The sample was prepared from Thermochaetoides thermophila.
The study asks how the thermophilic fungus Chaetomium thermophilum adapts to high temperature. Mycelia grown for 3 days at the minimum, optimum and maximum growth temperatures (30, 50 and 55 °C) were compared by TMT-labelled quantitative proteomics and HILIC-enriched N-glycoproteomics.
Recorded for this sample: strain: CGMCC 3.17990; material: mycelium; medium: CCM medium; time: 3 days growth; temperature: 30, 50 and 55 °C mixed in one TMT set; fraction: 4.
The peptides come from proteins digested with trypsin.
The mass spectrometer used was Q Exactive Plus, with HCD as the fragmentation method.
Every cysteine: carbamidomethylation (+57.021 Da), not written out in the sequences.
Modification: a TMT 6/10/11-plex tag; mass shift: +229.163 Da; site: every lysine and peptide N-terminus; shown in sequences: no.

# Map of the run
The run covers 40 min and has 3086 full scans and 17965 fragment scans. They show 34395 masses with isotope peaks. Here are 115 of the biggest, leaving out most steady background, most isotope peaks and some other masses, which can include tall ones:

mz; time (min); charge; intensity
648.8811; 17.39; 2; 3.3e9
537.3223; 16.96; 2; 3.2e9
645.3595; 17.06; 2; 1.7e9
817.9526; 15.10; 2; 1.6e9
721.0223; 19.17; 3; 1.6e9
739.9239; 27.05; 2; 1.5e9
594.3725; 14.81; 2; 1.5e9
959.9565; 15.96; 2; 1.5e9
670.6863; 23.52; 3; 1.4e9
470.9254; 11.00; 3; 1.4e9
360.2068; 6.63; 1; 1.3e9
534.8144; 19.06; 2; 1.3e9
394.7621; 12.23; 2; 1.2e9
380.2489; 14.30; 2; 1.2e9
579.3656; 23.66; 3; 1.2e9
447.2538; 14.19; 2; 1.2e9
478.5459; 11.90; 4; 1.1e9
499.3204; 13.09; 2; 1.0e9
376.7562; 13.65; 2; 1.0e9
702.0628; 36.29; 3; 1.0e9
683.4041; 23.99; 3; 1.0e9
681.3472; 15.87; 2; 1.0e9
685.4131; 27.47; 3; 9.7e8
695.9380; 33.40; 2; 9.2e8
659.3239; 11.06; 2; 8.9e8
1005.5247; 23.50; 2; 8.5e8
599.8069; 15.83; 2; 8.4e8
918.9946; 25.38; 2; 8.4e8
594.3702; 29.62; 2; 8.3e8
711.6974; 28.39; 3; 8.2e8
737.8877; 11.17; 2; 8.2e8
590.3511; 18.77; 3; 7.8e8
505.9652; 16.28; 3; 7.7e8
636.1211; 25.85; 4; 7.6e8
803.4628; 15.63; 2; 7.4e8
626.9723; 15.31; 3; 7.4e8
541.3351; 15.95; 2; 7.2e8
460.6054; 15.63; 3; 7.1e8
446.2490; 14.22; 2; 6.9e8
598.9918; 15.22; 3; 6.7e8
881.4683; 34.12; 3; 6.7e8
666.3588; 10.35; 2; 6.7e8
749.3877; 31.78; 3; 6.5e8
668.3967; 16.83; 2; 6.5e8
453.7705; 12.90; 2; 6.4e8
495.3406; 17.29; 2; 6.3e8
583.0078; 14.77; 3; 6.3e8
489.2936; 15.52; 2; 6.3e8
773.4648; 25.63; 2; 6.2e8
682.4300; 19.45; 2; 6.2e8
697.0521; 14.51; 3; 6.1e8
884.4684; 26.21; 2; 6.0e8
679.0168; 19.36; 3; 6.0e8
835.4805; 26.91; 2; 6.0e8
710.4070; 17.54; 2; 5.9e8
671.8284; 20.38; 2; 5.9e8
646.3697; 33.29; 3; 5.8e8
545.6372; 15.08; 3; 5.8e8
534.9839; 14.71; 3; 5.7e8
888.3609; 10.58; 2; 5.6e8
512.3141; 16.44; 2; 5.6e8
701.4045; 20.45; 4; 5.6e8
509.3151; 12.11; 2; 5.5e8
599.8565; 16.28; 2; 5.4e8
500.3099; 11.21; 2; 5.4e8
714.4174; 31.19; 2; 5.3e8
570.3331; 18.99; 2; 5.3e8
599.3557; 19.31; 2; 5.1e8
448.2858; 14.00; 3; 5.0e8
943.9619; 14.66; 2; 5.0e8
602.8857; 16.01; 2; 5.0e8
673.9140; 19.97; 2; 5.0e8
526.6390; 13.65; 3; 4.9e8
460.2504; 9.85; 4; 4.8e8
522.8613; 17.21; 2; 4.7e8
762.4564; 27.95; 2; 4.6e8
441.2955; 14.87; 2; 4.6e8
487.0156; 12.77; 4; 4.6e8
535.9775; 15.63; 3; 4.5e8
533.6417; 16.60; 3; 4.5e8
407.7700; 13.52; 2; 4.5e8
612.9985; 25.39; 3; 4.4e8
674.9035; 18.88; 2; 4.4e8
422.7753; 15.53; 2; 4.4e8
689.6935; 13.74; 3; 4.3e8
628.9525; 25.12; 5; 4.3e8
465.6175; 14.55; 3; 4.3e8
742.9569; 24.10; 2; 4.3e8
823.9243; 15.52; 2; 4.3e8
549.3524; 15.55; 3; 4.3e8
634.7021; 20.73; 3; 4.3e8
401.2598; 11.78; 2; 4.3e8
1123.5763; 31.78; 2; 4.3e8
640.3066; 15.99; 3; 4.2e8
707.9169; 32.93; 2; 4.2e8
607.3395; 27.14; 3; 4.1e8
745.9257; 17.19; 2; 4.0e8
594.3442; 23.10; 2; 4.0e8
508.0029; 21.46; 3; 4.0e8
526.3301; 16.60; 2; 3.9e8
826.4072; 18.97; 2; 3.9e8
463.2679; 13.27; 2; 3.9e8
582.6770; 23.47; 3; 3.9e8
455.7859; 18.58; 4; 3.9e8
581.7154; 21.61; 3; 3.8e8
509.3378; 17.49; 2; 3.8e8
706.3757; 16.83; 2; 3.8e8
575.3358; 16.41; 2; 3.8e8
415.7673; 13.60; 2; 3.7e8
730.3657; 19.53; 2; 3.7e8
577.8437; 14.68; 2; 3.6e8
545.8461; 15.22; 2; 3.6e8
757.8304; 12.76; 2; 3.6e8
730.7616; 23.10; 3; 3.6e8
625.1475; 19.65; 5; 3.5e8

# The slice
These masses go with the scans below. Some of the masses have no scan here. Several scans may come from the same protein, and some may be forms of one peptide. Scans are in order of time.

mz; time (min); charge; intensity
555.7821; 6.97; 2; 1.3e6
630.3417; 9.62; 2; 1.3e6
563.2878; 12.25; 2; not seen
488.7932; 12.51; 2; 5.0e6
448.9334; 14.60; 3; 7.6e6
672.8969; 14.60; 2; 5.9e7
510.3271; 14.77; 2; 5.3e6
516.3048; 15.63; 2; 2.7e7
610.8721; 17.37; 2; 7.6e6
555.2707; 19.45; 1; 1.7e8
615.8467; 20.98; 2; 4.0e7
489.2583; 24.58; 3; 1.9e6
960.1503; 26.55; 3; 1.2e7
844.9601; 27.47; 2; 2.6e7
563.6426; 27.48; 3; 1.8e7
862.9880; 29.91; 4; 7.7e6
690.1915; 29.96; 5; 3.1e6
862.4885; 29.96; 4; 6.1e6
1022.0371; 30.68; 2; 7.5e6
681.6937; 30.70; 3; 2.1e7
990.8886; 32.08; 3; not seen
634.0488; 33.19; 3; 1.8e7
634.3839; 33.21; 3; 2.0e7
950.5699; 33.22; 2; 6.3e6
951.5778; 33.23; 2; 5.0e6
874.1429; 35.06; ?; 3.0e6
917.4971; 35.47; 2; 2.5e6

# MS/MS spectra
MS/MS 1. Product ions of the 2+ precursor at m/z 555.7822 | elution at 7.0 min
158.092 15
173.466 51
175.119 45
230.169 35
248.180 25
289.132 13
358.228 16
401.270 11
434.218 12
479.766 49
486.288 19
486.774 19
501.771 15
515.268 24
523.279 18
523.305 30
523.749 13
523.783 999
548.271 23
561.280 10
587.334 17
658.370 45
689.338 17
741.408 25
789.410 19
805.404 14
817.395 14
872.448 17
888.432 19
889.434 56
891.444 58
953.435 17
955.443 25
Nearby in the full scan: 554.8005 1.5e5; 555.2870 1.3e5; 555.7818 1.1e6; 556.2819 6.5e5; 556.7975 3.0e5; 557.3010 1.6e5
Peak labels:
175.119: y(1) +R
358.228: b(1) +Q
486.288: b(2) +Q
587.334: b(3) +T
658.370: b(4) +A
805.404: b(5) +M(ox)
158.092: y(1)-NH3
289.132: y(2)-NH3
561.280: y(5)-CH4SO
689.338: y(6)-CH4SO
741.408: b(5)-CH4SO
872.448: b(6)-CH4SO
523.783: prec-CH4SO²⁺
230.169: tag ion
Suggested sequence: QQTAM(ox)MR
Certainty: 85%
Competing matches: QQTAMM(ox)R (confidence 5%)
Localization is not certain.

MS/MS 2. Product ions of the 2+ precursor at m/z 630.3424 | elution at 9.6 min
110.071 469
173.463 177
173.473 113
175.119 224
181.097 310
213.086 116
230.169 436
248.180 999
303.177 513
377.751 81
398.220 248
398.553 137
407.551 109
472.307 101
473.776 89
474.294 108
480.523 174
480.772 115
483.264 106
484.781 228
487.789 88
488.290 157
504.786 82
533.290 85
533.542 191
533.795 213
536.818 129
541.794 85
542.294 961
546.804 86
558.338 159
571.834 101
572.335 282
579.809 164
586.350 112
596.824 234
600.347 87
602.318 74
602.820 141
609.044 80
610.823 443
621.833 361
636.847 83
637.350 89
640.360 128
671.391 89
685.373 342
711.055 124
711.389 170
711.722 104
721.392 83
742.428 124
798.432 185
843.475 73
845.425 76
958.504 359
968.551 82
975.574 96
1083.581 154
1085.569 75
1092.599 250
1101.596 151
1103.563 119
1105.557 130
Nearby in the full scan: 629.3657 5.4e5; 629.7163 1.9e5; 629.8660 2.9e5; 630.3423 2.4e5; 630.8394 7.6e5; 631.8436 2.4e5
Peak labels:
175.119: y(1) +R
303.177: y(3) +AG
600.347: b(4)
671.391: b(5) +A
742.428: b(6) +A
843.475: b(7) +T
1085.569: b(10) +NAG
621.833: prec-NH3²⁺
230.169: tag ion
Suggested sequence: AAVEAATNAGR
Certainty: 90%

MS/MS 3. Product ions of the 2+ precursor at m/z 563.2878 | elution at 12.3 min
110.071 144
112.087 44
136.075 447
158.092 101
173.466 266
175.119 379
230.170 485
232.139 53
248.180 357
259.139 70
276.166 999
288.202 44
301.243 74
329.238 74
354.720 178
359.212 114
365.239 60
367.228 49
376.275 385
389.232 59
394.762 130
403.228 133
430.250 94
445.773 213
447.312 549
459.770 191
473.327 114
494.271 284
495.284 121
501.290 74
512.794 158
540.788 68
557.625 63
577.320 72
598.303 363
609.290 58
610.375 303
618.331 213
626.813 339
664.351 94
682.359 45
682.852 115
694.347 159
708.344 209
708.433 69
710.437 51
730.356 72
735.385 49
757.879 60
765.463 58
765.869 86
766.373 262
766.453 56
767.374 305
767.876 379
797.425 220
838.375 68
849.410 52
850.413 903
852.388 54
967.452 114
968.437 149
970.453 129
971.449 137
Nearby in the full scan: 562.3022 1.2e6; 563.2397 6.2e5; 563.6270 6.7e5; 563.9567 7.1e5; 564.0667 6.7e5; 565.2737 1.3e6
Peak labels:
175.119: y(1) +R
276.166: y(2) +T
767.374: y(7)
359.212: b(1) +E
430.250: b(2) +A
577.320: b(3) +F
664.351: b(4) +S
735.385: b(5) +A
850.413: b(6) +D
158.092: y(1)-NH3
259.139: y(2)-NH3
112.087: R-NH3 immonium
230.170: tag ion
Suggested sequence: EAFSADTR
Certainty: 95%

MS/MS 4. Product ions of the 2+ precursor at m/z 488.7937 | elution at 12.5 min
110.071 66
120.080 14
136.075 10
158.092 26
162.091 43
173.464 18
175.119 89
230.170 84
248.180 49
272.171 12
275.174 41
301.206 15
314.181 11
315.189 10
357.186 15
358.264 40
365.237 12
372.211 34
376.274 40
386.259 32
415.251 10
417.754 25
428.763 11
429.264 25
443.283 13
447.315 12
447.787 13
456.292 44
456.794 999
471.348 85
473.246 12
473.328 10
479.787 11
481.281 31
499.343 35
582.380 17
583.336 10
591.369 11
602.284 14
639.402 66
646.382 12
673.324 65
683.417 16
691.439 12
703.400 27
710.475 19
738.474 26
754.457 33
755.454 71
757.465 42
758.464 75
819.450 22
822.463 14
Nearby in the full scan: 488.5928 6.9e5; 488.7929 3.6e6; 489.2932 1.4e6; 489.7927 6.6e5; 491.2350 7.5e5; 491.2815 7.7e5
Peak labels:
175.119: y(1) +R
386.259: b(2) +GV
499.343: b(3) +I
646.382: b(4) +M(ox)
703.400: b(5) +G
158.092: y(1)-NH3
314.181: y(3)-NH3
582.380: b(4)-CH4SO
639.402: b(5)-CH4SO
738.474: b(6)-CH4SO
358.264: a(2)
471.348: a(3)
456.794: prec-CH4SO²⁺
479.787: prec-H2O²⁺
230.170: tag ion
Suggested sequence: GVIM(ox)GVR
Certainty: 80%
Competing matches: none of these (confidence 20%)

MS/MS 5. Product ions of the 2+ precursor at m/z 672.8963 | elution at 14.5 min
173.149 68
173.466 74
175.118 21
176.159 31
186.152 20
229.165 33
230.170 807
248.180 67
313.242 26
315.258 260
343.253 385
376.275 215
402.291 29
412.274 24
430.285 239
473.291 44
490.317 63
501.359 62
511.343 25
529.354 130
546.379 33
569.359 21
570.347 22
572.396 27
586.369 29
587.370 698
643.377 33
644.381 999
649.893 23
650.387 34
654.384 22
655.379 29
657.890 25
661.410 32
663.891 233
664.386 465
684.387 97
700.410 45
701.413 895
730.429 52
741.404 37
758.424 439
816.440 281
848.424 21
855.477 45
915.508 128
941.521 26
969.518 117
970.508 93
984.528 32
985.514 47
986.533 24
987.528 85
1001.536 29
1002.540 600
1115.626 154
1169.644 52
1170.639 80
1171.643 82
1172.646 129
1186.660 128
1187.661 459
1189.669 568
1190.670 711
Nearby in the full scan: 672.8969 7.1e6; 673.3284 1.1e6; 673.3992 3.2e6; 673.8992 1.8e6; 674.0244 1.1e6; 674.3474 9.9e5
Peak labels:
376.275: y(1) +K
490.317: y(2) +N
587.370: y(3) +P
701.413: y(4) +N
816.440: y(5) +D
915.508: y(6) +V
1002.540: y(7) +S
343.253: b(1) +I
430.285: b(2) +S
529.354: b(3) +V
644.381: b(4) +D
758.424: b(5) +N
855.477: b(6) +P
969.518: b(7) +N
473.291: y(2)-NH3
569.359: y(3)-H2O
570.347: y(3)-NH3
684.387: y(4)-NH3
984.528: y(7)-H2O
985.514: y(7)-NH3
412.274: b(2)-H2O
511.343: b(3)-H2O
741.404: b(5)-NH3
315.258: a(1)
402.291: a(2)
501.359: a(3)
730.429: a(5)
941.521: a(7)
663.891: prec-H2O²⁺
664.386: prec-NH3²⁺
230.170: tag ion
Suggested sequence: ISVDNPNK
Certainty: 99%

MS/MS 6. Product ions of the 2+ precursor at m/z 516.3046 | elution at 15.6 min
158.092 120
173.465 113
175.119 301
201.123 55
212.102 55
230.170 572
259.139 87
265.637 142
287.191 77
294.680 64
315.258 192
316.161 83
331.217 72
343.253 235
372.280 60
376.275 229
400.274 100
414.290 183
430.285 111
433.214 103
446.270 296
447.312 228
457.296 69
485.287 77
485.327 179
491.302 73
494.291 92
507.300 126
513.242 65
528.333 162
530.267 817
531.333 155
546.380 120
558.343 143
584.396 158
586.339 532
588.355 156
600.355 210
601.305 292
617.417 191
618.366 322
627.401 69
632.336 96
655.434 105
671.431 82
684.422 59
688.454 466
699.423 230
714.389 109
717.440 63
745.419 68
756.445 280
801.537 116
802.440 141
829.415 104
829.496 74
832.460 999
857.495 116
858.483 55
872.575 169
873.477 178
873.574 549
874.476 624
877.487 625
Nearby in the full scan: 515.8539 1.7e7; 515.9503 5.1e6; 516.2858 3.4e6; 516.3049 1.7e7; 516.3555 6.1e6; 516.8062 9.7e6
Peak labels:
175.119: y(1) +R
446.270: y(4) +LGT
632.336: y(6) +GE
745.419: y(7) +L
287.191: b(1) +G
400.274: b(2) +L
457.296: b(3) +G
586.339: b(4) +E
699.423: b(5) +L
756.445: b(6) +G
857.495: b(7) +T
158.092: y(1)-NH3
259.139: y(2)-NH3
316.161: y(3)-NH3
372.280: a(2)
558.343: a(4)
671.431: a(5)
829.496: a(7)
507.300: prec-H2O²⁺
230.170: tag ion
Suggested sequence: GLGELGTR
Certainty: 99%

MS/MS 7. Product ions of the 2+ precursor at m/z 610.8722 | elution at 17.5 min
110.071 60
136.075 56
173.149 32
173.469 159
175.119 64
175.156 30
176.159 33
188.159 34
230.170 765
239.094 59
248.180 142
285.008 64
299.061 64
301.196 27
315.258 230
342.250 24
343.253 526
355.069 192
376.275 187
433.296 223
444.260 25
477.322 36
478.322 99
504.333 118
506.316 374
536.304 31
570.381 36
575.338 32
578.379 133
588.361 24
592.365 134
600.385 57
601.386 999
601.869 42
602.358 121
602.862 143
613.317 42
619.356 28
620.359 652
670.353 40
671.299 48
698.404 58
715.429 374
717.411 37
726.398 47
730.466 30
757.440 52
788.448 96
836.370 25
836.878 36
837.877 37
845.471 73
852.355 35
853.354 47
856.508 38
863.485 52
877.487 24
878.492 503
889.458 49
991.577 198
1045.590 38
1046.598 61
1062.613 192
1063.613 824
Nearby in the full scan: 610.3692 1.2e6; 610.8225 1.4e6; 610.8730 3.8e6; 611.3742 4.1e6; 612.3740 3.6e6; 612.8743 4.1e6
Peak labels:
376.275: y(1) +K
433.296: y(2) +G
504.333: y(3) +A
601.386: y(4) +P
301.196: y(4)²⁺
715.429: y(5) +N
878.492: y(6) +Y
343.253: b(1) +L
506.316: b(2) +Y
620.359: b(3) +N
717.411: b(4) +P
788.448: b(5) +A
845.471: b(6) +G
698.404: y(5)-NH3
315.258: a(1)
478.322: a(2)
592.365: a(3)
601.869: prec-H2O²⁺
602.358: prec-NH3²⁺
136.075: Y immonium
230.170: tag ion
602.862: prec-NH3²⁺ M+1
Suggested sequence: LYNPAGK
Certainty: 99%

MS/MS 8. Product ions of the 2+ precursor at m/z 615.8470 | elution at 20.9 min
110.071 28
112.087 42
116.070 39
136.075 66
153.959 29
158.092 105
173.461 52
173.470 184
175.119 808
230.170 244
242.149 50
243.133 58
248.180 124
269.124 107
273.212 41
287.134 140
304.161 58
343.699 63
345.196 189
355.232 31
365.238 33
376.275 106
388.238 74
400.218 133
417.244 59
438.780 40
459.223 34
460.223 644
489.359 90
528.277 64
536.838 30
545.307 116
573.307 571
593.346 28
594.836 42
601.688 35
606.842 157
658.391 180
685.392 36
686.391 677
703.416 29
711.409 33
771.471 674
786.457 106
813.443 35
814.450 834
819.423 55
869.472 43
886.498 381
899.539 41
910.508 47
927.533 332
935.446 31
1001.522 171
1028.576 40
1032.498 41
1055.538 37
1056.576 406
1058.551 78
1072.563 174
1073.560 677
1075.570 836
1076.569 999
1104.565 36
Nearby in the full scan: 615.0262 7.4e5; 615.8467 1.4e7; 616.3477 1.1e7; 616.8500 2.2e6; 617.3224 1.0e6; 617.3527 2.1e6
Peak labels:
175.119: y(1) +R
304.161: y(2) +E
417.244: y(3) +L
545.307: y(4) +Q
658.391: y(5) +I
771.471: y(6) +I
886.498: y(7) +D
345.196: b(1) +D
460.223: b(2) +D
573.307: b(3) +I
686.391: b(4) +I
814.450: b(5) +Q
927.533: b(6) +L
1056.576: b(7) +E
158.092: y(1)-NH3
287.134: y(2)-NH3
400.218: y(3)-NH3
528.277: y(4)-NH3
869.472: y(7)-NH3
910.508: b(6)-NH3
786.457: a(5)
899.539: a(6)
1028.576: a(7)
606.842: prec-H2O²⁺
242.149: IQ internal
243.133: LE internal
355.232: IIQ internal
112.087: R-NH3 immonium
230.170: tag ion
Suggested sequence: DDIIQLER
Certainty: 99%

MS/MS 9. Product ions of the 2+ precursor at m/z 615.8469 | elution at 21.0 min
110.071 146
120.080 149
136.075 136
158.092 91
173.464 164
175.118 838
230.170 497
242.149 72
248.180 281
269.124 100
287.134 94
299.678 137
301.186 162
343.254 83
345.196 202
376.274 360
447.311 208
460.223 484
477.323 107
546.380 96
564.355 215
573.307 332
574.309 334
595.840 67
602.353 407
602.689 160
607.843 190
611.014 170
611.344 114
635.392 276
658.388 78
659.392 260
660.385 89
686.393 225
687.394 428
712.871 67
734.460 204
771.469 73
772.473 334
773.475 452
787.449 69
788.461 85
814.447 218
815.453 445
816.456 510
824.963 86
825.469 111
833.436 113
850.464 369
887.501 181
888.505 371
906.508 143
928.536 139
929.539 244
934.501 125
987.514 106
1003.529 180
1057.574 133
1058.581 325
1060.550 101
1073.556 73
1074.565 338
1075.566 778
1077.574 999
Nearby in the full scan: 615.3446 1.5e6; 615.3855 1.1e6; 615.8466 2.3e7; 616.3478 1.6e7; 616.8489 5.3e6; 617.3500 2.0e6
Same precursor as scan 8 and at about the same time. Recurring here: that scan's b(1), b(2), b(3), b(4), b(5), y(1), y(5) and y(6).
Peak labels:
175.118: y(1) +R
658.388: y(5)
771.469: y(6) +I
345.196: b(1) +D
460.223: b(2) +D
573.307: b(3) +I
686.393: b(4) +I
814.447: b(5) +Q
158.092: y(1)-NH3
287.134: y(2)-NH3
230.170: tag ion
Suggested sequence: DDIIQLER
Certainty: 99%

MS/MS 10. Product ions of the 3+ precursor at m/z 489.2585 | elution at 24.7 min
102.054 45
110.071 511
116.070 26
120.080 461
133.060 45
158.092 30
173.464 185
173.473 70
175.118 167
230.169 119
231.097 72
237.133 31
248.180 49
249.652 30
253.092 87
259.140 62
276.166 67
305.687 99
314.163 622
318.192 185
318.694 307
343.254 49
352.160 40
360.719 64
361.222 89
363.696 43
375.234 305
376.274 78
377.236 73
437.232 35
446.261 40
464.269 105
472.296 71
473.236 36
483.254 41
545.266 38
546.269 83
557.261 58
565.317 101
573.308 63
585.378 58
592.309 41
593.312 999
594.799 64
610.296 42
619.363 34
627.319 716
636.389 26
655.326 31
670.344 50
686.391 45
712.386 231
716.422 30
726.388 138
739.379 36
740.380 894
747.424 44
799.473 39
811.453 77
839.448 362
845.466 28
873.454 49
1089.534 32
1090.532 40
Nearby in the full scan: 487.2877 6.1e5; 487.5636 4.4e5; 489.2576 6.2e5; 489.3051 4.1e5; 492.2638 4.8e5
Peak labels:
175.118: y(1) +R
276.166: y(2) +T
375.234: y(3) +V
627.319: y(5) +HD
314.163: y(5)²⁺
726.388: y(6) +V
363.696: y(6)²⁺
873.454: y(7) +F
437.232: y(7)²⁺
1089.534: y(9) +SE
545.266: y(9)²⁺
377.236: b(1) +F
464.269: b(2) +S
593.312: b(3) +E
740.380: b(4) +F
839.448: b(5) +V
546.269: b(7)²⁺ +HD
158.092: y(1)-NH3
259.140: y(2)-NH3
473.236: y(4)-NH3
610.296: y(5)-NH3
446.261: b(2)-H2O
565.317: a(3)
712.386: a(4)
811.453: a(5)
483.254: prec-H2O³⁺
237.133: VH internal
253.092: HD internal
352.160: VHD internal
102.054: E immonium
110.071: H immonium
120.080: F immonium
230.169: tag ion
1090.532: y(9) M+1
Suggested sequence: FSEFVHDVTR
Certainty: 99%

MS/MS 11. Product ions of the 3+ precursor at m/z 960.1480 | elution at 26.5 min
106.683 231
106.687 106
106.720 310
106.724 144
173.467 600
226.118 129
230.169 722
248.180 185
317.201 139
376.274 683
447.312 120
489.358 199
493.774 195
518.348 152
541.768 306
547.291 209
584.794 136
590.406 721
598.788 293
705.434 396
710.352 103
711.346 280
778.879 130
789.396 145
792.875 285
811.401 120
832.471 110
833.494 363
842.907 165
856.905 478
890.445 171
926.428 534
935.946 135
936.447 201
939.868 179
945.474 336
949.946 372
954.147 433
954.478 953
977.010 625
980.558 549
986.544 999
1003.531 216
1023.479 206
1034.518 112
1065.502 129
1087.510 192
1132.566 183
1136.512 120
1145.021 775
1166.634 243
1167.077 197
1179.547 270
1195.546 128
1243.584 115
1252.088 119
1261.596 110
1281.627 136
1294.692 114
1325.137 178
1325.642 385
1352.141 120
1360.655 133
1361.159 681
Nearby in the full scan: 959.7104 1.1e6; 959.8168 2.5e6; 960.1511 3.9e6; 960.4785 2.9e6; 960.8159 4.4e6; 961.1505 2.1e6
Peak labels:
376.274: y(1) +K
489.358: y(2) +L
590.406: y(3) +T
705.434: y(4) +D
833.494: y(5) +Q
980.558: y(6) +F
1166.634: y(7) +W
1294.692: y(8) +Q
977.010: y(13)²⁺
1034.518: y(14)²⁺ +D
1281.627: y(18)²⁺
317.201: b(1) +S
547.291: b(3) +TE
710.352: b(4) +Y
811.401: b(5) +T
926.428: b(6) +D
541.768: b(7)²⁺ +R
598.788: b(8)²⁺ +N
711.346: b(10)²⁺ +PQ
792.875: b(11)²⁺ +Y
856.905: b(12)²⁺ +Q
949.946: b(13)²⁺ +W
1023.479: b(14)²⁺ +F
1087.510: b(15)²⁺ +Q
1145.021: b(16)²⁺ +D
1195.546: b(17)²⁺ +T
1252.088: b(18)²⁺ +L
890.445: y(12)-NH3²⁺
1065.502: b(7)-NH3
1179.547: b(8)-NH3
1136.512: b(16)-NH3²⁺
1243.584: b(18)-NH3²⁺
954.147: prec-H2O³⁺
954.478: prec-NH3³⁺
226.118: PQ internal
230.169: tag ion
Suggested sequence: STEYTDRNPQYQWFQDTLK
Certainty: 99%

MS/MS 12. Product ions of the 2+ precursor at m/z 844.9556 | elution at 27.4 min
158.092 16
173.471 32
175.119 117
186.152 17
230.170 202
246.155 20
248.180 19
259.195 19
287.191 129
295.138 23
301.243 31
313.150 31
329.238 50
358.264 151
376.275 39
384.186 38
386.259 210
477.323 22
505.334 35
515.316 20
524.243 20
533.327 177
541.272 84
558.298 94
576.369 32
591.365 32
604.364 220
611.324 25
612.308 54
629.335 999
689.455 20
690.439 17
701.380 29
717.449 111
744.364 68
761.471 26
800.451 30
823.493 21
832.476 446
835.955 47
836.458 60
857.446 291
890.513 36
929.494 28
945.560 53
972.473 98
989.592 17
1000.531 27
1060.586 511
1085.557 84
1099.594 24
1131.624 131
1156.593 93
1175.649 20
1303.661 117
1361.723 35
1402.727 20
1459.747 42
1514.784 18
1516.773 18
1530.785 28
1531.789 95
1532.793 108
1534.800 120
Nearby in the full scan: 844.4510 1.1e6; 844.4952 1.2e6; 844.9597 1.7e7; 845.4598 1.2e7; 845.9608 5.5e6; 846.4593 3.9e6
Peak labels:
175.119: y(1) +R
246.155: y(2) +A
558.298: y(5) +PSQ
629.335: y(6) +A
744.364: y(7) +D
857.446: y(8) +I
972.473: y(9) +D
1085.557: y(10) +L
1156.593: y(11) +A
1303.661: y(12) +F
1402.727: y(13) +V
287.191: b(1) +G
386.259: b(2) +V
533.327: b(3) +F
604.364: b(4) +A
717.449: b(5) +L
832.476: b(6) +D
945.560: b(7) +I
1060.586: b(8) +D
1131.624: b(9) +A
158.092: y(1)-NH3
541.272: y(5)-NH3
611.324: y(6)-H2O
612.308: y(6)-NH3
515.316: b(3)-H2O
259.195: a(1)
358.264: a(2)
505.334: a(3)
576.369: a(4)
689.455: a(5)
835.955: prec-H2O²⁺
295.138: PSQ-H2O internal
313.150: PSQ internal
384.186: APSQ internal
230.170: tag ion
836.458: prec-H2O²⁺ M+1
Suggested sequence: GVFALDIDAPSQAR
Certainty: 90%
Probably co-isolated: VWDAVEAVNTK [z=2] - y(1) 376.275, y(2) 477.323, y(3) 591.365, b(4) 701.380, y(5) 761.471, b(5) 800.451, y(6) 890.513, b(6) 929.494, b(7) 1000.531, b(8) 1099.594, y(9) 1175.649, y(10) 1361.723

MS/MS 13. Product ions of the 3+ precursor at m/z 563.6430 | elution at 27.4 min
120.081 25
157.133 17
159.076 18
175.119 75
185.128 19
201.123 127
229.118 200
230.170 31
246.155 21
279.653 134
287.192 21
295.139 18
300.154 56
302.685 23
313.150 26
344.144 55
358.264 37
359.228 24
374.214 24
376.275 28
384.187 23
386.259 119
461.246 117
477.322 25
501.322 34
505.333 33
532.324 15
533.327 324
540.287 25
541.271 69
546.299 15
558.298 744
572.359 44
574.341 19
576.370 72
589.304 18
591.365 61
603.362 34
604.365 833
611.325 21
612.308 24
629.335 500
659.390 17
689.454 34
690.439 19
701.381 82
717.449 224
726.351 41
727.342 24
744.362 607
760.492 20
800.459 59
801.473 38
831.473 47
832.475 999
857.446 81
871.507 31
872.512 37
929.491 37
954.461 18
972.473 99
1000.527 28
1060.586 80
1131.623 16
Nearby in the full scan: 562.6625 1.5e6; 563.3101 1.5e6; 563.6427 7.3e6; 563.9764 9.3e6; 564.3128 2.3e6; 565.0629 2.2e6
Same neutral mass as scan 12, in a different charge state and at about the same time. Shared peaks include scan 12's b(9), y(1), y(2), y(5), y(6), y(7), y(8) and y(9).
Peak labels:
175.119: y(1) +R
246.155: y(2) +A
374.214: y(3) +Q
461.246: y(4) +S
558.298: y(5) +P
279.653: y(5)²⁺
629.335: y(6) +A
744.362: y(7) +D
857.446: y(8) +I
972.473: y(9) +D
287.192: b(1) +G
386.259: b(2) +V
533.327: b(3) +F
604.365: b(4) +A
717.449: b(5) +L
832.475: b(6) +D
1060.586: b(8) +ID
1131.623: b(9) +A
540.287: y(5)-H2O
541.271: y(5)-NH3
611.325: y(6)-H2O
612.308: y(6)-NH3
726.351: y(7)-H2O
727.342: y(7)-NH3
954.461: y(9)-H2O
358.264: a(2)
505.333: a(3)
576.370: a(4)
689.454: a(5)
157.133: AL-CO internal
185.128: AL internal
201.123: LD-CO internal
229.118: LD internal
295.139: PSQ-H2O internal
300.154: ALD internal
313.150: PSQ internal
344.144: DID internal
384.187: APSQ internal
120.081: F immonium
230.170: tag ion
Suggested sequence: GVFALDIDAPSQAR
Certainty: 99%
Probably co-isolated: VWDAVEAVNTK [z=3] - y(1) 376.275, y(2) 477.322, y(3) 591.365, y(4) 690.439, b(4) 701.381, b(6) 929.491, b(7) 1000.527

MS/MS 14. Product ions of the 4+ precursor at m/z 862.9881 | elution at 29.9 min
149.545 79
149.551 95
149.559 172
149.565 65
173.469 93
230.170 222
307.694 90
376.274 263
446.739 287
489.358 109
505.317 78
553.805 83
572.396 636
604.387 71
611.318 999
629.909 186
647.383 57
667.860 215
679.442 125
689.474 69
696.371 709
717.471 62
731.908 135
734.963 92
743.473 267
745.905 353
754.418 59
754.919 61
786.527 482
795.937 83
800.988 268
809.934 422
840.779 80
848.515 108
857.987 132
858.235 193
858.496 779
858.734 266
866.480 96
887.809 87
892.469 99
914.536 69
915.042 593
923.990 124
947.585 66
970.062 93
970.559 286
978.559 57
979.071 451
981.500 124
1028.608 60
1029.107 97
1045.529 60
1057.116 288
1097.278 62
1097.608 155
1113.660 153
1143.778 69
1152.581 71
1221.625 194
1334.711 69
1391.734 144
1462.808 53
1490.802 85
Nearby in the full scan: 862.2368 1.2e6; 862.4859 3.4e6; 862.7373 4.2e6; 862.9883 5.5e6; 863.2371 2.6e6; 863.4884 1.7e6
Peak labels:
376.274: y(1) +K
489.358: y(2) +I
689.474: y(4) +SL
786.527: y(5) +P
1143.778: y(6) +K
572.396: y(6)²⁺
629.909: y(7)²⁺ +D
679.442: y(8)²⁺ +V
743.473: y(9)²⁺ +Q
800.988: y(10)²⁺ +D
858.496: y(11)²⁺ +D
915.042: y(12)²⁺ +L
979.071: y(13)²⁺ +Q
1028.608: y(14)²⁺ +V
1057.116: y(15)²⁺ +G
1113.660: y(16)²⁺ +L
307.694: b(3)²⁺ +IRD
892.469: b(5) +YD
446.739: b(5)²⁺
553.805: b(7)²⁺ +LT
1221.625: b(8) +D
611.318: b(8)²⁺
1334.711: b(9) +L
667.860: b(9)²⁺
1391.734: b(10) +G
696.371: b(10)²⁺
1490.802: b(11) +V
745.905: b(11)²⁺
809.934: b(12)²⁺ +Q
866.480: b(13)²⁺ +L
923.990: b(14)²⁺ +D
981.500: b(15)²⁺ +D
1045.529: b(16)²⁺ +Q
1152.581: b(18)²⁺ +VD
887.809: b(19)³⁺ +K
734.963: y(9)-NH3²⁺
970.062: y(13)-H2O²⁺
970.559: y(13)-NH3²⁺
1462.808: a(11)
857.987: prec-H2O⁴⁺
858.235: prec-NH3⁴⁺
230.170: tag ion
1029.107: y(14)²⁺ M+1
Suggested sequence: IRDYDLTDLGVQLDDQVDKPSLIK at M+2
Certainty: 99%

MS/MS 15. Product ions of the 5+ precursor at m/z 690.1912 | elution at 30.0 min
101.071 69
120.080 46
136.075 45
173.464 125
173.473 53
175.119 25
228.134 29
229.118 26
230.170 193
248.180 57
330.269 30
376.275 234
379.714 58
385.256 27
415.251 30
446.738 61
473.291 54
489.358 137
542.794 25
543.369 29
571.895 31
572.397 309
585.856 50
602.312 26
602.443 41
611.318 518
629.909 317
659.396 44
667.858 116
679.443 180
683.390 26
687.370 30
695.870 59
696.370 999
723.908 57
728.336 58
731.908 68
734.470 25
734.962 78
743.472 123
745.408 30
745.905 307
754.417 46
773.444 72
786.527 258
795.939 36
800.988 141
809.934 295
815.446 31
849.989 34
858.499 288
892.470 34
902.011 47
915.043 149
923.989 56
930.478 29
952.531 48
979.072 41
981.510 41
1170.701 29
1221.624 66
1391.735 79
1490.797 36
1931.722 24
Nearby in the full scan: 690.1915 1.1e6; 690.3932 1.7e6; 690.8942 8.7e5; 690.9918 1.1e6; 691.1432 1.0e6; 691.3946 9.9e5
Peak labels:
376.275: y(1) +K
489.358: y(2) +I
602.443: y(3) +L
786.527: y(5) +PS
572.397: y(6)²⁺ +K
629.909: y(7)²⁺ +D
679.443: y(8)²⁺ +V
743.472: y(9)²⁺ +Q
800.988: y(10)²⁺ +D
858.499: y(11)²⁺ +D
915.043: y(12)²⁺ +L
979.072: y(13)²⁺ +Q
892.470: b(5)
446.738: b(5)²⁺
1221.624: b(8) +LTD
611.318: b(8)²⁺
667.858: b(9)²⁺ +L
1391.735: b(10) +G
696.370: b(10)²⁺
1490.797: b(11) +V
745.905: b(11)²⁺
809.934: b(12)²⁺ +Q
923.989: b(14)²⁺ +LD
981.510: b(15)²⁺ +D
385.256: y(5)-NH3²⁺
734.470: y(9)-H2O²⁺
734.962: y(9)-NH3²⁺
849.989: y(11)-NH3²⁺
602.312: b(8)-H2O²⁺
687.370: b(10)-H2O²⁺
228.134: VQ internal
229.118: DL internal
473.291: DK internal
101.071: Q immonium
136.075: Y immonium
230.170: tag ion
Suggested sequence: IRDYDLTDLGVQLDDQVDKPSLIK
Certainty: 99%

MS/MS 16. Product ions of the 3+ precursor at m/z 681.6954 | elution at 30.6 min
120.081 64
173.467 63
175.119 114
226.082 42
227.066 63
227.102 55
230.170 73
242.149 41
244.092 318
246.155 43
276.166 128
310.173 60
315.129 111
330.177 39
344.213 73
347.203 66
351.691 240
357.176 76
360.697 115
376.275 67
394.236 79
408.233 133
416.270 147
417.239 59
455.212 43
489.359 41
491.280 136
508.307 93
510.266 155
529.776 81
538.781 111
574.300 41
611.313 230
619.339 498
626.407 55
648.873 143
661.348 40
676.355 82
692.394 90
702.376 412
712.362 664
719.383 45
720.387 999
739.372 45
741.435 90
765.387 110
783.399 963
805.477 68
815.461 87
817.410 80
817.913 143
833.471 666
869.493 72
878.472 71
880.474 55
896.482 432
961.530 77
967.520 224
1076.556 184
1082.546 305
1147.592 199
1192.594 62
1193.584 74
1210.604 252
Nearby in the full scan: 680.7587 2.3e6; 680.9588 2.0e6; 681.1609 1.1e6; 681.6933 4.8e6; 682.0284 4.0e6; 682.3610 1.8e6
Peak labels:
175.119: y(1) +R
246.155: y(2) +A
347.203: y(3) +T
510.266: y(4) +Y
611.313: y(5) +T
712.362: y(6) +T
783.399: y(7) +A
896.482: y(8) +L
967.520: y(9) +A
1082.546: y(10) +D
1210.604: y(11) +Q
344.213: b(1) +N
491.280: b(2) +F
619.339: b(3) +Q
720.387: b(4) +T
833.471: b(5) +I
961.530: b(6) +Q
1076.556: b(7) +D
1147.592: b(8) +A
330.177: y(3)-NH3
765.387: y(7)-H2O
878.472: y(8)-H2O
1192.594: y(11)-H2O
1193.584: y(11)-NH3
702.376: b(4)-H2O
815.461: b(5)-H2O
692.394: a(4)
805.477: a(5)
242.149: IQ internal
244.092: QD internal
315.129: QDA internal
357.176: IQD internal
120.081: F immonium
230.170: tag ion
Suggested sequence: NFQTIQDALATTYTAR
Certainty: 99%

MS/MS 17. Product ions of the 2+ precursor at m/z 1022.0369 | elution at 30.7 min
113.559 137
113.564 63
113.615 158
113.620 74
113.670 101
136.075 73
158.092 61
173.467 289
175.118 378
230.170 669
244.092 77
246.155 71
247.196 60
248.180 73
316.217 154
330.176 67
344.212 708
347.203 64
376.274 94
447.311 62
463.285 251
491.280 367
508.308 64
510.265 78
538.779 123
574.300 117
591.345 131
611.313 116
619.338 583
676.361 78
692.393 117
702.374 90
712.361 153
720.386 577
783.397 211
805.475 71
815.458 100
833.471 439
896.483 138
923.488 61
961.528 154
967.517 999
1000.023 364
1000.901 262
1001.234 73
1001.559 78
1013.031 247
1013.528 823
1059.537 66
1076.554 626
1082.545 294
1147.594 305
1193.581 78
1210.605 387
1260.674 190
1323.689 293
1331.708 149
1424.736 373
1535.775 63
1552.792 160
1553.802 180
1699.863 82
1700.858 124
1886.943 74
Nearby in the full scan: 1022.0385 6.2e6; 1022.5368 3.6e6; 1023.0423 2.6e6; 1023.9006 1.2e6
Same neutral mass as scan 16, in a different charge state and at about the same time. The peaks in common include scan 16's y(4), y(5), y(6), y(7), y(8), y(9), y(10) and y(11).
Peak labels:
175.118: y(1) +R
246.155: y(2) +A
347.203: y(3) +T
510.265: y(4) +Y
611.313: y(5) +T
712.361: y(6) +T
783.397: y(7) +A
896.483: y(8) +L
967.517: y(9) +A
1082.545: y(10) +D
1210.605: y(11) +Q
1323.689: y(12) +I
1424.736: y(13) +T
1552.792: y(14) +Q
1699.863: y(15) +F
344.212: b(1) +N
491.280: b(2) +F
619.338: b(3) +Q
720.386: b(4) +T
833.471: b(5) +I
961.528: b(6) +Q
1076.554: b(7) +D
1147.594: b(8) +A
1260.674: b(9) +L
1331.708: b(10) +A
158.092: y(1)-NH3
330.176: y(3)-NH3
1193.581: y(11)-NH3
1535.775: y(14)-NH3
702.374: b(4)-H2O
815.458: b(5)-H2O
1059.537: b(7)-NH3
316.217: a(1)
463.285: a(2)
591.345: a(3)
692.393: a(4)
805.475: a(5)
1013.031: prec-H2O²⁺
1013.528: prec-NH3²⁺
244.092: QD internal
136.075: Y immonium
230.170: tag ion
1553.802: y(14) M+1
1700.858: y(15) M+1
Suggested sequence: NFQTIQDALATTYTAR
Certainty: 99%

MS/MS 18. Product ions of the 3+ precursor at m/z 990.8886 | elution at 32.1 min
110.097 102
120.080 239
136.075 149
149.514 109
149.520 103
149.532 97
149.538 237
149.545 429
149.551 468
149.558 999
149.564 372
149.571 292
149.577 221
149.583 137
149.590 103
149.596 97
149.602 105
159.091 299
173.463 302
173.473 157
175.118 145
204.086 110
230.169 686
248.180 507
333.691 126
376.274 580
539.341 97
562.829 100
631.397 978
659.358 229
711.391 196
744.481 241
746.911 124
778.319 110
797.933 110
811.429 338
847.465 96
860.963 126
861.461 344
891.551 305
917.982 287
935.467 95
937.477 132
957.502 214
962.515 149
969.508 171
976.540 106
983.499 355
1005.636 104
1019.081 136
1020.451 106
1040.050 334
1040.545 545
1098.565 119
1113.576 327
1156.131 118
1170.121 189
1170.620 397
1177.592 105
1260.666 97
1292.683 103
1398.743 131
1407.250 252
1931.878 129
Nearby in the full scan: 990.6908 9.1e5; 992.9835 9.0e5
Peak labels:
376.274: y(1) +K
631.397: y(4) +PSA
744.481: y(5) +L
891.551: y(6) +F
1156.131: y(17)²⁺
1292.683: y(20)²⁺ +GTD
659.358: b(5)
935.467: b(7) +FE
711.391: b(9)²⁺ +KE
746.911: b(10)²⁺ +A
811.429: b(11)²⁺ +E
860.963: b(12)²⁺ +V
917.982: b(14)²⁺ +GG
983.499: b(15)²⁺ +M
1040.050: b(16)²⁺ +I
1113.576: b(17)²⁺ +F
1170.121: b(18)²⁺ +L
120.080: F immonium
230.169: tag ion
861.461: b(12)²⁺ M+1
1040.545: b(16)²⁺ M+1
1170.620: b(18)²⁺ M+1
Suggested sequence: GVGTDFEKEAEVGGMIFLPSAK at M+1
Certainty: 90%

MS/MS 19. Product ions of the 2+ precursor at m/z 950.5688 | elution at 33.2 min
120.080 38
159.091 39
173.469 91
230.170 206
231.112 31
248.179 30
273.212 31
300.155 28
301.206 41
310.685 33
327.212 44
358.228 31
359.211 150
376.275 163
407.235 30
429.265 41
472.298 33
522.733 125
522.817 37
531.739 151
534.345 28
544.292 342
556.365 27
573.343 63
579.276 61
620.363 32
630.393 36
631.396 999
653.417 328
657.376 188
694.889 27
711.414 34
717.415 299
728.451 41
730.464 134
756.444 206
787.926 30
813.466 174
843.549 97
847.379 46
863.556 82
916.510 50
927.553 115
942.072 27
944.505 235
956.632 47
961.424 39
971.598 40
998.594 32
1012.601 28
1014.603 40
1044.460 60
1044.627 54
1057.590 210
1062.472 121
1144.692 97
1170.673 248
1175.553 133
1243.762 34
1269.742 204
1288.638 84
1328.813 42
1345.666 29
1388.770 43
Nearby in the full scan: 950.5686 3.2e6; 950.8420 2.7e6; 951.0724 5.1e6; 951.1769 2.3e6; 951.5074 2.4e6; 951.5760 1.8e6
Peak labels:
376.275: y(1) +K
534.345: y(3) +GT
631.396: y(4) +P
730.464: y(5) +V
843.549: y(6) +L
956.632: y(7) +I
1144.692: y(9) +GM
1243.762: y(10) +V
301.206: b(1) +A
358.228: b(2) +G
429.265: b(3) +A
544.292: b(4) +D
657.376: b(5) +L
756.444: b(6) +V
813.466: b(7) +G
944.505: b(8) +M
1057.590: b(9) +I
1170.673: b(10) +L
1269.742: b(11) +V
273.212: a(1)
728.451: a(6)
916.510: a(8)
300.155: ADL internal
230.170: tag ion
Suggested sequence: AGADLVGMILVPGTK
Certainty: 99%

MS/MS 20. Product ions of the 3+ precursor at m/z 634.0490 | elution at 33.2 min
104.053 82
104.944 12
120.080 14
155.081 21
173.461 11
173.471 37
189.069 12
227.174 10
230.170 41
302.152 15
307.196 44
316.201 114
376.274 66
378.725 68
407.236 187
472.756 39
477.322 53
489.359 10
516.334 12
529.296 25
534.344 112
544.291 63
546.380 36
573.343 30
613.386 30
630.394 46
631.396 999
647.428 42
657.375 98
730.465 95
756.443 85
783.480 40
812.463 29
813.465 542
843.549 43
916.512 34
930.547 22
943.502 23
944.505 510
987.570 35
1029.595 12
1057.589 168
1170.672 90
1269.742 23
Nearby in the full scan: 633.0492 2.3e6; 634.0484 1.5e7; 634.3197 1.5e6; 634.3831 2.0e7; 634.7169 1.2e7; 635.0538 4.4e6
Same neutral mass as scan 19, in a different charge state and at about the same time. Shared peaks include scan 19's b(9), b(10), b(11), y(1), y(3), y(4), y(5) and y(6).
Peak labels:
376.274: y(1) +K
477.322: y(2) +T
534.344: y(3) +G
631.396: y(4) +P
316.201: y(4)²⁺
730.465: y(5) +V
843.549: y(6) +L
544.291: b(4)
657.375: b(5) +L
756.443: b(6) +V
813.465: b(7) +G
944.505: b(8) +M
1057.589: b(9) +I
1170.672: b(10) +L
1269.742: b(11) +V
516.334: y(3)-H2O
613.386: y(4)-H2O
307.196: y(4)-H2O²⁺
916.512: a(8)
1029.595: a(9)
155.081: PG internal
189.069: GM internal
227.174: IL internal
302.152: GMI internal
104.053: M immonium
230.170: tag ion
Suggested sequence: AGADLVGMILVPGTK
Certainty: 99%

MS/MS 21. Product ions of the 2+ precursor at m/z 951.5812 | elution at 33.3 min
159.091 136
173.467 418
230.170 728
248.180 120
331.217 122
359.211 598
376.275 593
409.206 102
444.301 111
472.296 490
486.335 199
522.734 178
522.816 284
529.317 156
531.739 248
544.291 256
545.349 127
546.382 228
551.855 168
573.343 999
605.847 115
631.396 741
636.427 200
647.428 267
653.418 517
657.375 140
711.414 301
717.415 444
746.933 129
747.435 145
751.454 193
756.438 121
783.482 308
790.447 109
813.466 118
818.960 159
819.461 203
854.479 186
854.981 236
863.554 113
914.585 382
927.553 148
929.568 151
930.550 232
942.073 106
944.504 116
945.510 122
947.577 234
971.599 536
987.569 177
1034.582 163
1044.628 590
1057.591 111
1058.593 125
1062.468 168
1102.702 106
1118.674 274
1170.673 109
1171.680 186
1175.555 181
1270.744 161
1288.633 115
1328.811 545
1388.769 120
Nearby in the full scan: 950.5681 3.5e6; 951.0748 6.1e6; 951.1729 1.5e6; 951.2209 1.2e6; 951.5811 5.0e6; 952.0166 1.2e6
Peak labels:
376.275: y(1) +K
631.396: y(4) +PGT
544.291: b(4)
657.375: b(5) +L
756.438: b(6) +V
813.466: b(7) +G
944.504: b(8) +M
1057.591: b(9) +I
1170.673: b(10) +L
230.170: tag ion
945.510: b(8) M+1
1058.593: b(9) M+1
1171.680: b(10) M+1
Suggested sequence: AGADLVGMILVPGTK at M+2
Certainty: 75%
Competing matches: none of these (confidence 25%)

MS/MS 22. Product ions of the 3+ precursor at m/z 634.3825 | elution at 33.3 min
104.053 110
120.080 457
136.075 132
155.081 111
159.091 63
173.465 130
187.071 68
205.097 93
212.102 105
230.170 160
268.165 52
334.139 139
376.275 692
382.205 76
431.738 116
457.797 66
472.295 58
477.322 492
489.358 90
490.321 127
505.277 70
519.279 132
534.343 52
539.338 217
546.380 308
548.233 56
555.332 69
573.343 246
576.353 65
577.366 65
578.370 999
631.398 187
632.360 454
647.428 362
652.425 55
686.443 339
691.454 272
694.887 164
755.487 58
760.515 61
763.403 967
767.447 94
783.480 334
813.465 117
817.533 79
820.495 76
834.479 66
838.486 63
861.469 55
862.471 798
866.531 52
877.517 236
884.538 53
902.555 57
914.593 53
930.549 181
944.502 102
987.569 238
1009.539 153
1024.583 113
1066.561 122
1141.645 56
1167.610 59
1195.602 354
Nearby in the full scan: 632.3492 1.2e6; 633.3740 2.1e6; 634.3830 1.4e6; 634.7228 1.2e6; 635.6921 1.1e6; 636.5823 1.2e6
Peak labels:
376.275: y(1) +K
477.322: y(2) +T
534.343: y(3) +G
631.398: y(4) +P
813.465: b(7)
944.502: b(8) +M
104.053: M immonium
230.170: tag ion
Suggested sequence: AGADLVGMILVPGTK at M+1
Certainty: 65%
Competing matches: none of these (confidence 35%)

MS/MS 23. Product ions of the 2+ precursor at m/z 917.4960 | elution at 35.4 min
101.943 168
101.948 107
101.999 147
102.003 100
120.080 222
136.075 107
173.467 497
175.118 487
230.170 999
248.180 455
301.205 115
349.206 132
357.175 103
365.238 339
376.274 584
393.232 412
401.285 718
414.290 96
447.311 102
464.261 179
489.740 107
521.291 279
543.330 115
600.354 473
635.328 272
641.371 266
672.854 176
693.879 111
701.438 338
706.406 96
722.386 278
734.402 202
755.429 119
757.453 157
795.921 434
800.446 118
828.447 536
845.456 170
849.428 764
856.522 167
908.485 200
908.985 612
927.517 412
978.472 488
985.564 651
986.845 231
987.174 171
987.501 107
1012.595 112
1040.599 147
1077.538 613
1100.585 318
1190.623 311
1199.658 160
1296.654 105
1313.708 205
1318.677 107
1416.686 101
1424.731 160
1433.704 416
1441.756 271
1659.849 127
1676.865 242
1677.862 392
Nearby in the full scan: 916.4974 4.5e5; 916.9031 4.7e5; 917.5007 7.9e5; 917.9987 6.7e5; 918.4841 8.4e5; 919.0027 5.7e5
Peak labels:
175.118: y(1) +R
401.285: y(3) +LL
757.453: y(6) +LQD
856.522: y(7) +V
985.564: y(8) +E
1100.585: y(9) +D
1199.658: y(10) +V
1313.708: y(11) +N
1441.756: y(12) +Q
393.232: b(1) +Y
521.291: b(2) +Q
635.328: b(3) +N
734.402: b(4) +V
849.428: b(5) +D
978.472: b(6) +E
1077.538: b(7) +V
1190.623: b(8) +L
1318.677: b(9) +Q
1433.704: b(10) +D
1424.731: y(12)-NH3
1416.686: b(10)-NH3
365.238: a(1)
706.406: a(4)
908.485: prec-H2O²⁺
908.985: prec-NH3²⁺
357.175: LQD internal
136.075: Y immonium
230.170: tag ion
Suggested sequence: YQNVDEVLQDLLR
Certainty: 99%

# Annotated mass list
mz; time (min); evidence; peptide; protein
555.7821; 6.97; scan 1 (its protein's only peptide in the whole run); QQTAM(ox)MR (site uncertain); Vacuolar protein sorting-associated protein 35 (G0S709) (rests on one peptide)
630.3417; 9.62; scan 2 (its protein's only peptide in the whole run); AAVEAATNAGR; General negative regulator of transcription subunit (G0S9K1) (rests on one peptide)
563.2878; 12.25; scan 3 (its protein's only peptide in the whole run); EAFSADTR; Zn(2)-C6 fungal-type domain-containing protein (G0SBV4) (rests on one peptide)
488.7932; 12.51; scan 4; GVIM(ox)GVR (uncertain); Multifunctional tryptophan biosynthesis protein (G0SFH6), if the peptide is right
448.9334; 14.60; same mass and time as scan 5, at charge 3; ISVDNPNK; glutamate--tRNA ligase (G0S5P0)
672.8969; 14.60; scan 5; ISVDNPNK; glutamate--tRNA ligase (G0S5P0)
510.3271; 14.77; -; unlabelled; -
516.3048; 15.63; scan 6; GLGELGTR; Multifunctional tryptophan biosynthesis protein (G0SFH6)
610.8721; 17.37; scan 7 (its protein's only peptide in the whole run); LYNPAGK; Glycerol-3-phosphate O-acyltransferase-like protein (G0SA73) (rests on one peptide)
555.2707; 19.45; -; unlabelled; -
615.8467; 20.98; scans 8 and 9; DDIIQLER; glutamate--tRNA ligase (G0S5P0)
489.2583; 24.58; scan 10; FSEFVHDVTR; Uncharacterized protein (G0SB54)
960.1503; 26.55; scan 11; STEYTDRNPQYQWFQDTLK; glutamate--tRNA ligase (G0S5P0)
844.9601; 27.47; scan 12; GVFALDIDAPSQAR; Multifunctional tryptophan biosynthesis protein (G0SFH6)
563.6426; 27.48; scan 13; GVFALDIDAPSQAR; Multifunctional tryptophan biosynthesis protein (G0SFH6)
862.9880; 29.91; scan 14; IRDYDLTDLGVQLDDQVDKPSLIK at M+2; cysteine--tRNA ligase (G0SEM2)
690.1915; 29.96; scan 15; IRDYDLTDLGVQLDDQVDKPSLIK; cysteine--tRNA ligase (G0SEM2)
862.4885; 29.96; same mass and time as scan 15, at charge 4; IRDYDLTDLGVQLDDQVDKPSLIK; cysteine--tRNA ligase (G0SEM2)
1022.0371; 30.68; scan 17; NFQTIQDALATTYTAR; cysteine--tRNA ligase (G0SEM2)
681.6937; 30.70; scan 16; NFQTIQDALATTYTAR; cysteine--tRNA ligase (G0SEM2)
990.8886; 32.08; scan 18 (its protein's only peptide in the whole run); GVGTDFEKEAEVGGMIFLPSAK at M+1; Glycerol-3-phosphate O-acyltransferase-like protein (G0SA73) (rests on one peptide)
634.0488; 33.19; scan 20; AGADLVGMILVPGTK; Multifunctional tryptophan biosynthesis protein (G0SFH6)
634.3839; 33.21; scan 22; AGADLVGMILVPGTK at M+1 (uncertain); Multifunctional tryptophan biosynthesis protein (G0SFH6), if the peptide is right
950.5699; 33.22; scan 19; AGADLVGMILVPGTK; Multifunctional tryptophan biosynthesis protein (G0SFH6)
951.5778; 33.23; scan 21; AGADLVGMILVPGTK at M+2 (uncertain); Multifunctional tryptophan biosynthesis protein (G0SFH6), if the peptide is right
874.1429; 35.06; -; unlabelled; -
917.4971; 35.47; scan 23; YQNVDEVLQDLLR; Uncharacterized protein (G0SB54)

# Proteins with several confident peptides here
- Scans 5, 8, 9 and 11: 3 peptides of glutamate--tRNA ligase (CTHT_0024950, G0S5P0, Chaetomium thermophilum). These scans cover residues 266-273, 321-339 and 592-599 of its 637 residues.
- Scans 6, 12, 13, 19 and 20: 3 peptides of Multifunctional tryptophan biosynthesis protein (CTHT_0070860, G0SFH6, Chaetomium thermophilum). These scans cover residues 312-325, 547-561 and 736-743 of its 775 residues. Scans 4, 21 and 22 may belong here too.
- Scans 7 and 18: 2 peptides of Glycerol-3-phosphate O-acyltransferase-like protein (CTHT_0041240, G0SA73, Chaetomium thermophilum). These scans cover residues 119-140 and 343-349 of its 759 residues.
- Scans 10 and 23: 2 peptides of Uncharacterized protein (CTHT_0048940, G0SB54, Chaetomium thermophilum). These scans cover residues 182-191 and 368-380 of its 983 residues.
- Scans 14, 15, 16 and 17: 2 peptides of cysteine--tRNA ligase (CTHT_0064250, G0SEM2, Chaetomium thermophilum). These scans cover residues 515-530 and 780-803 of its 907 residues.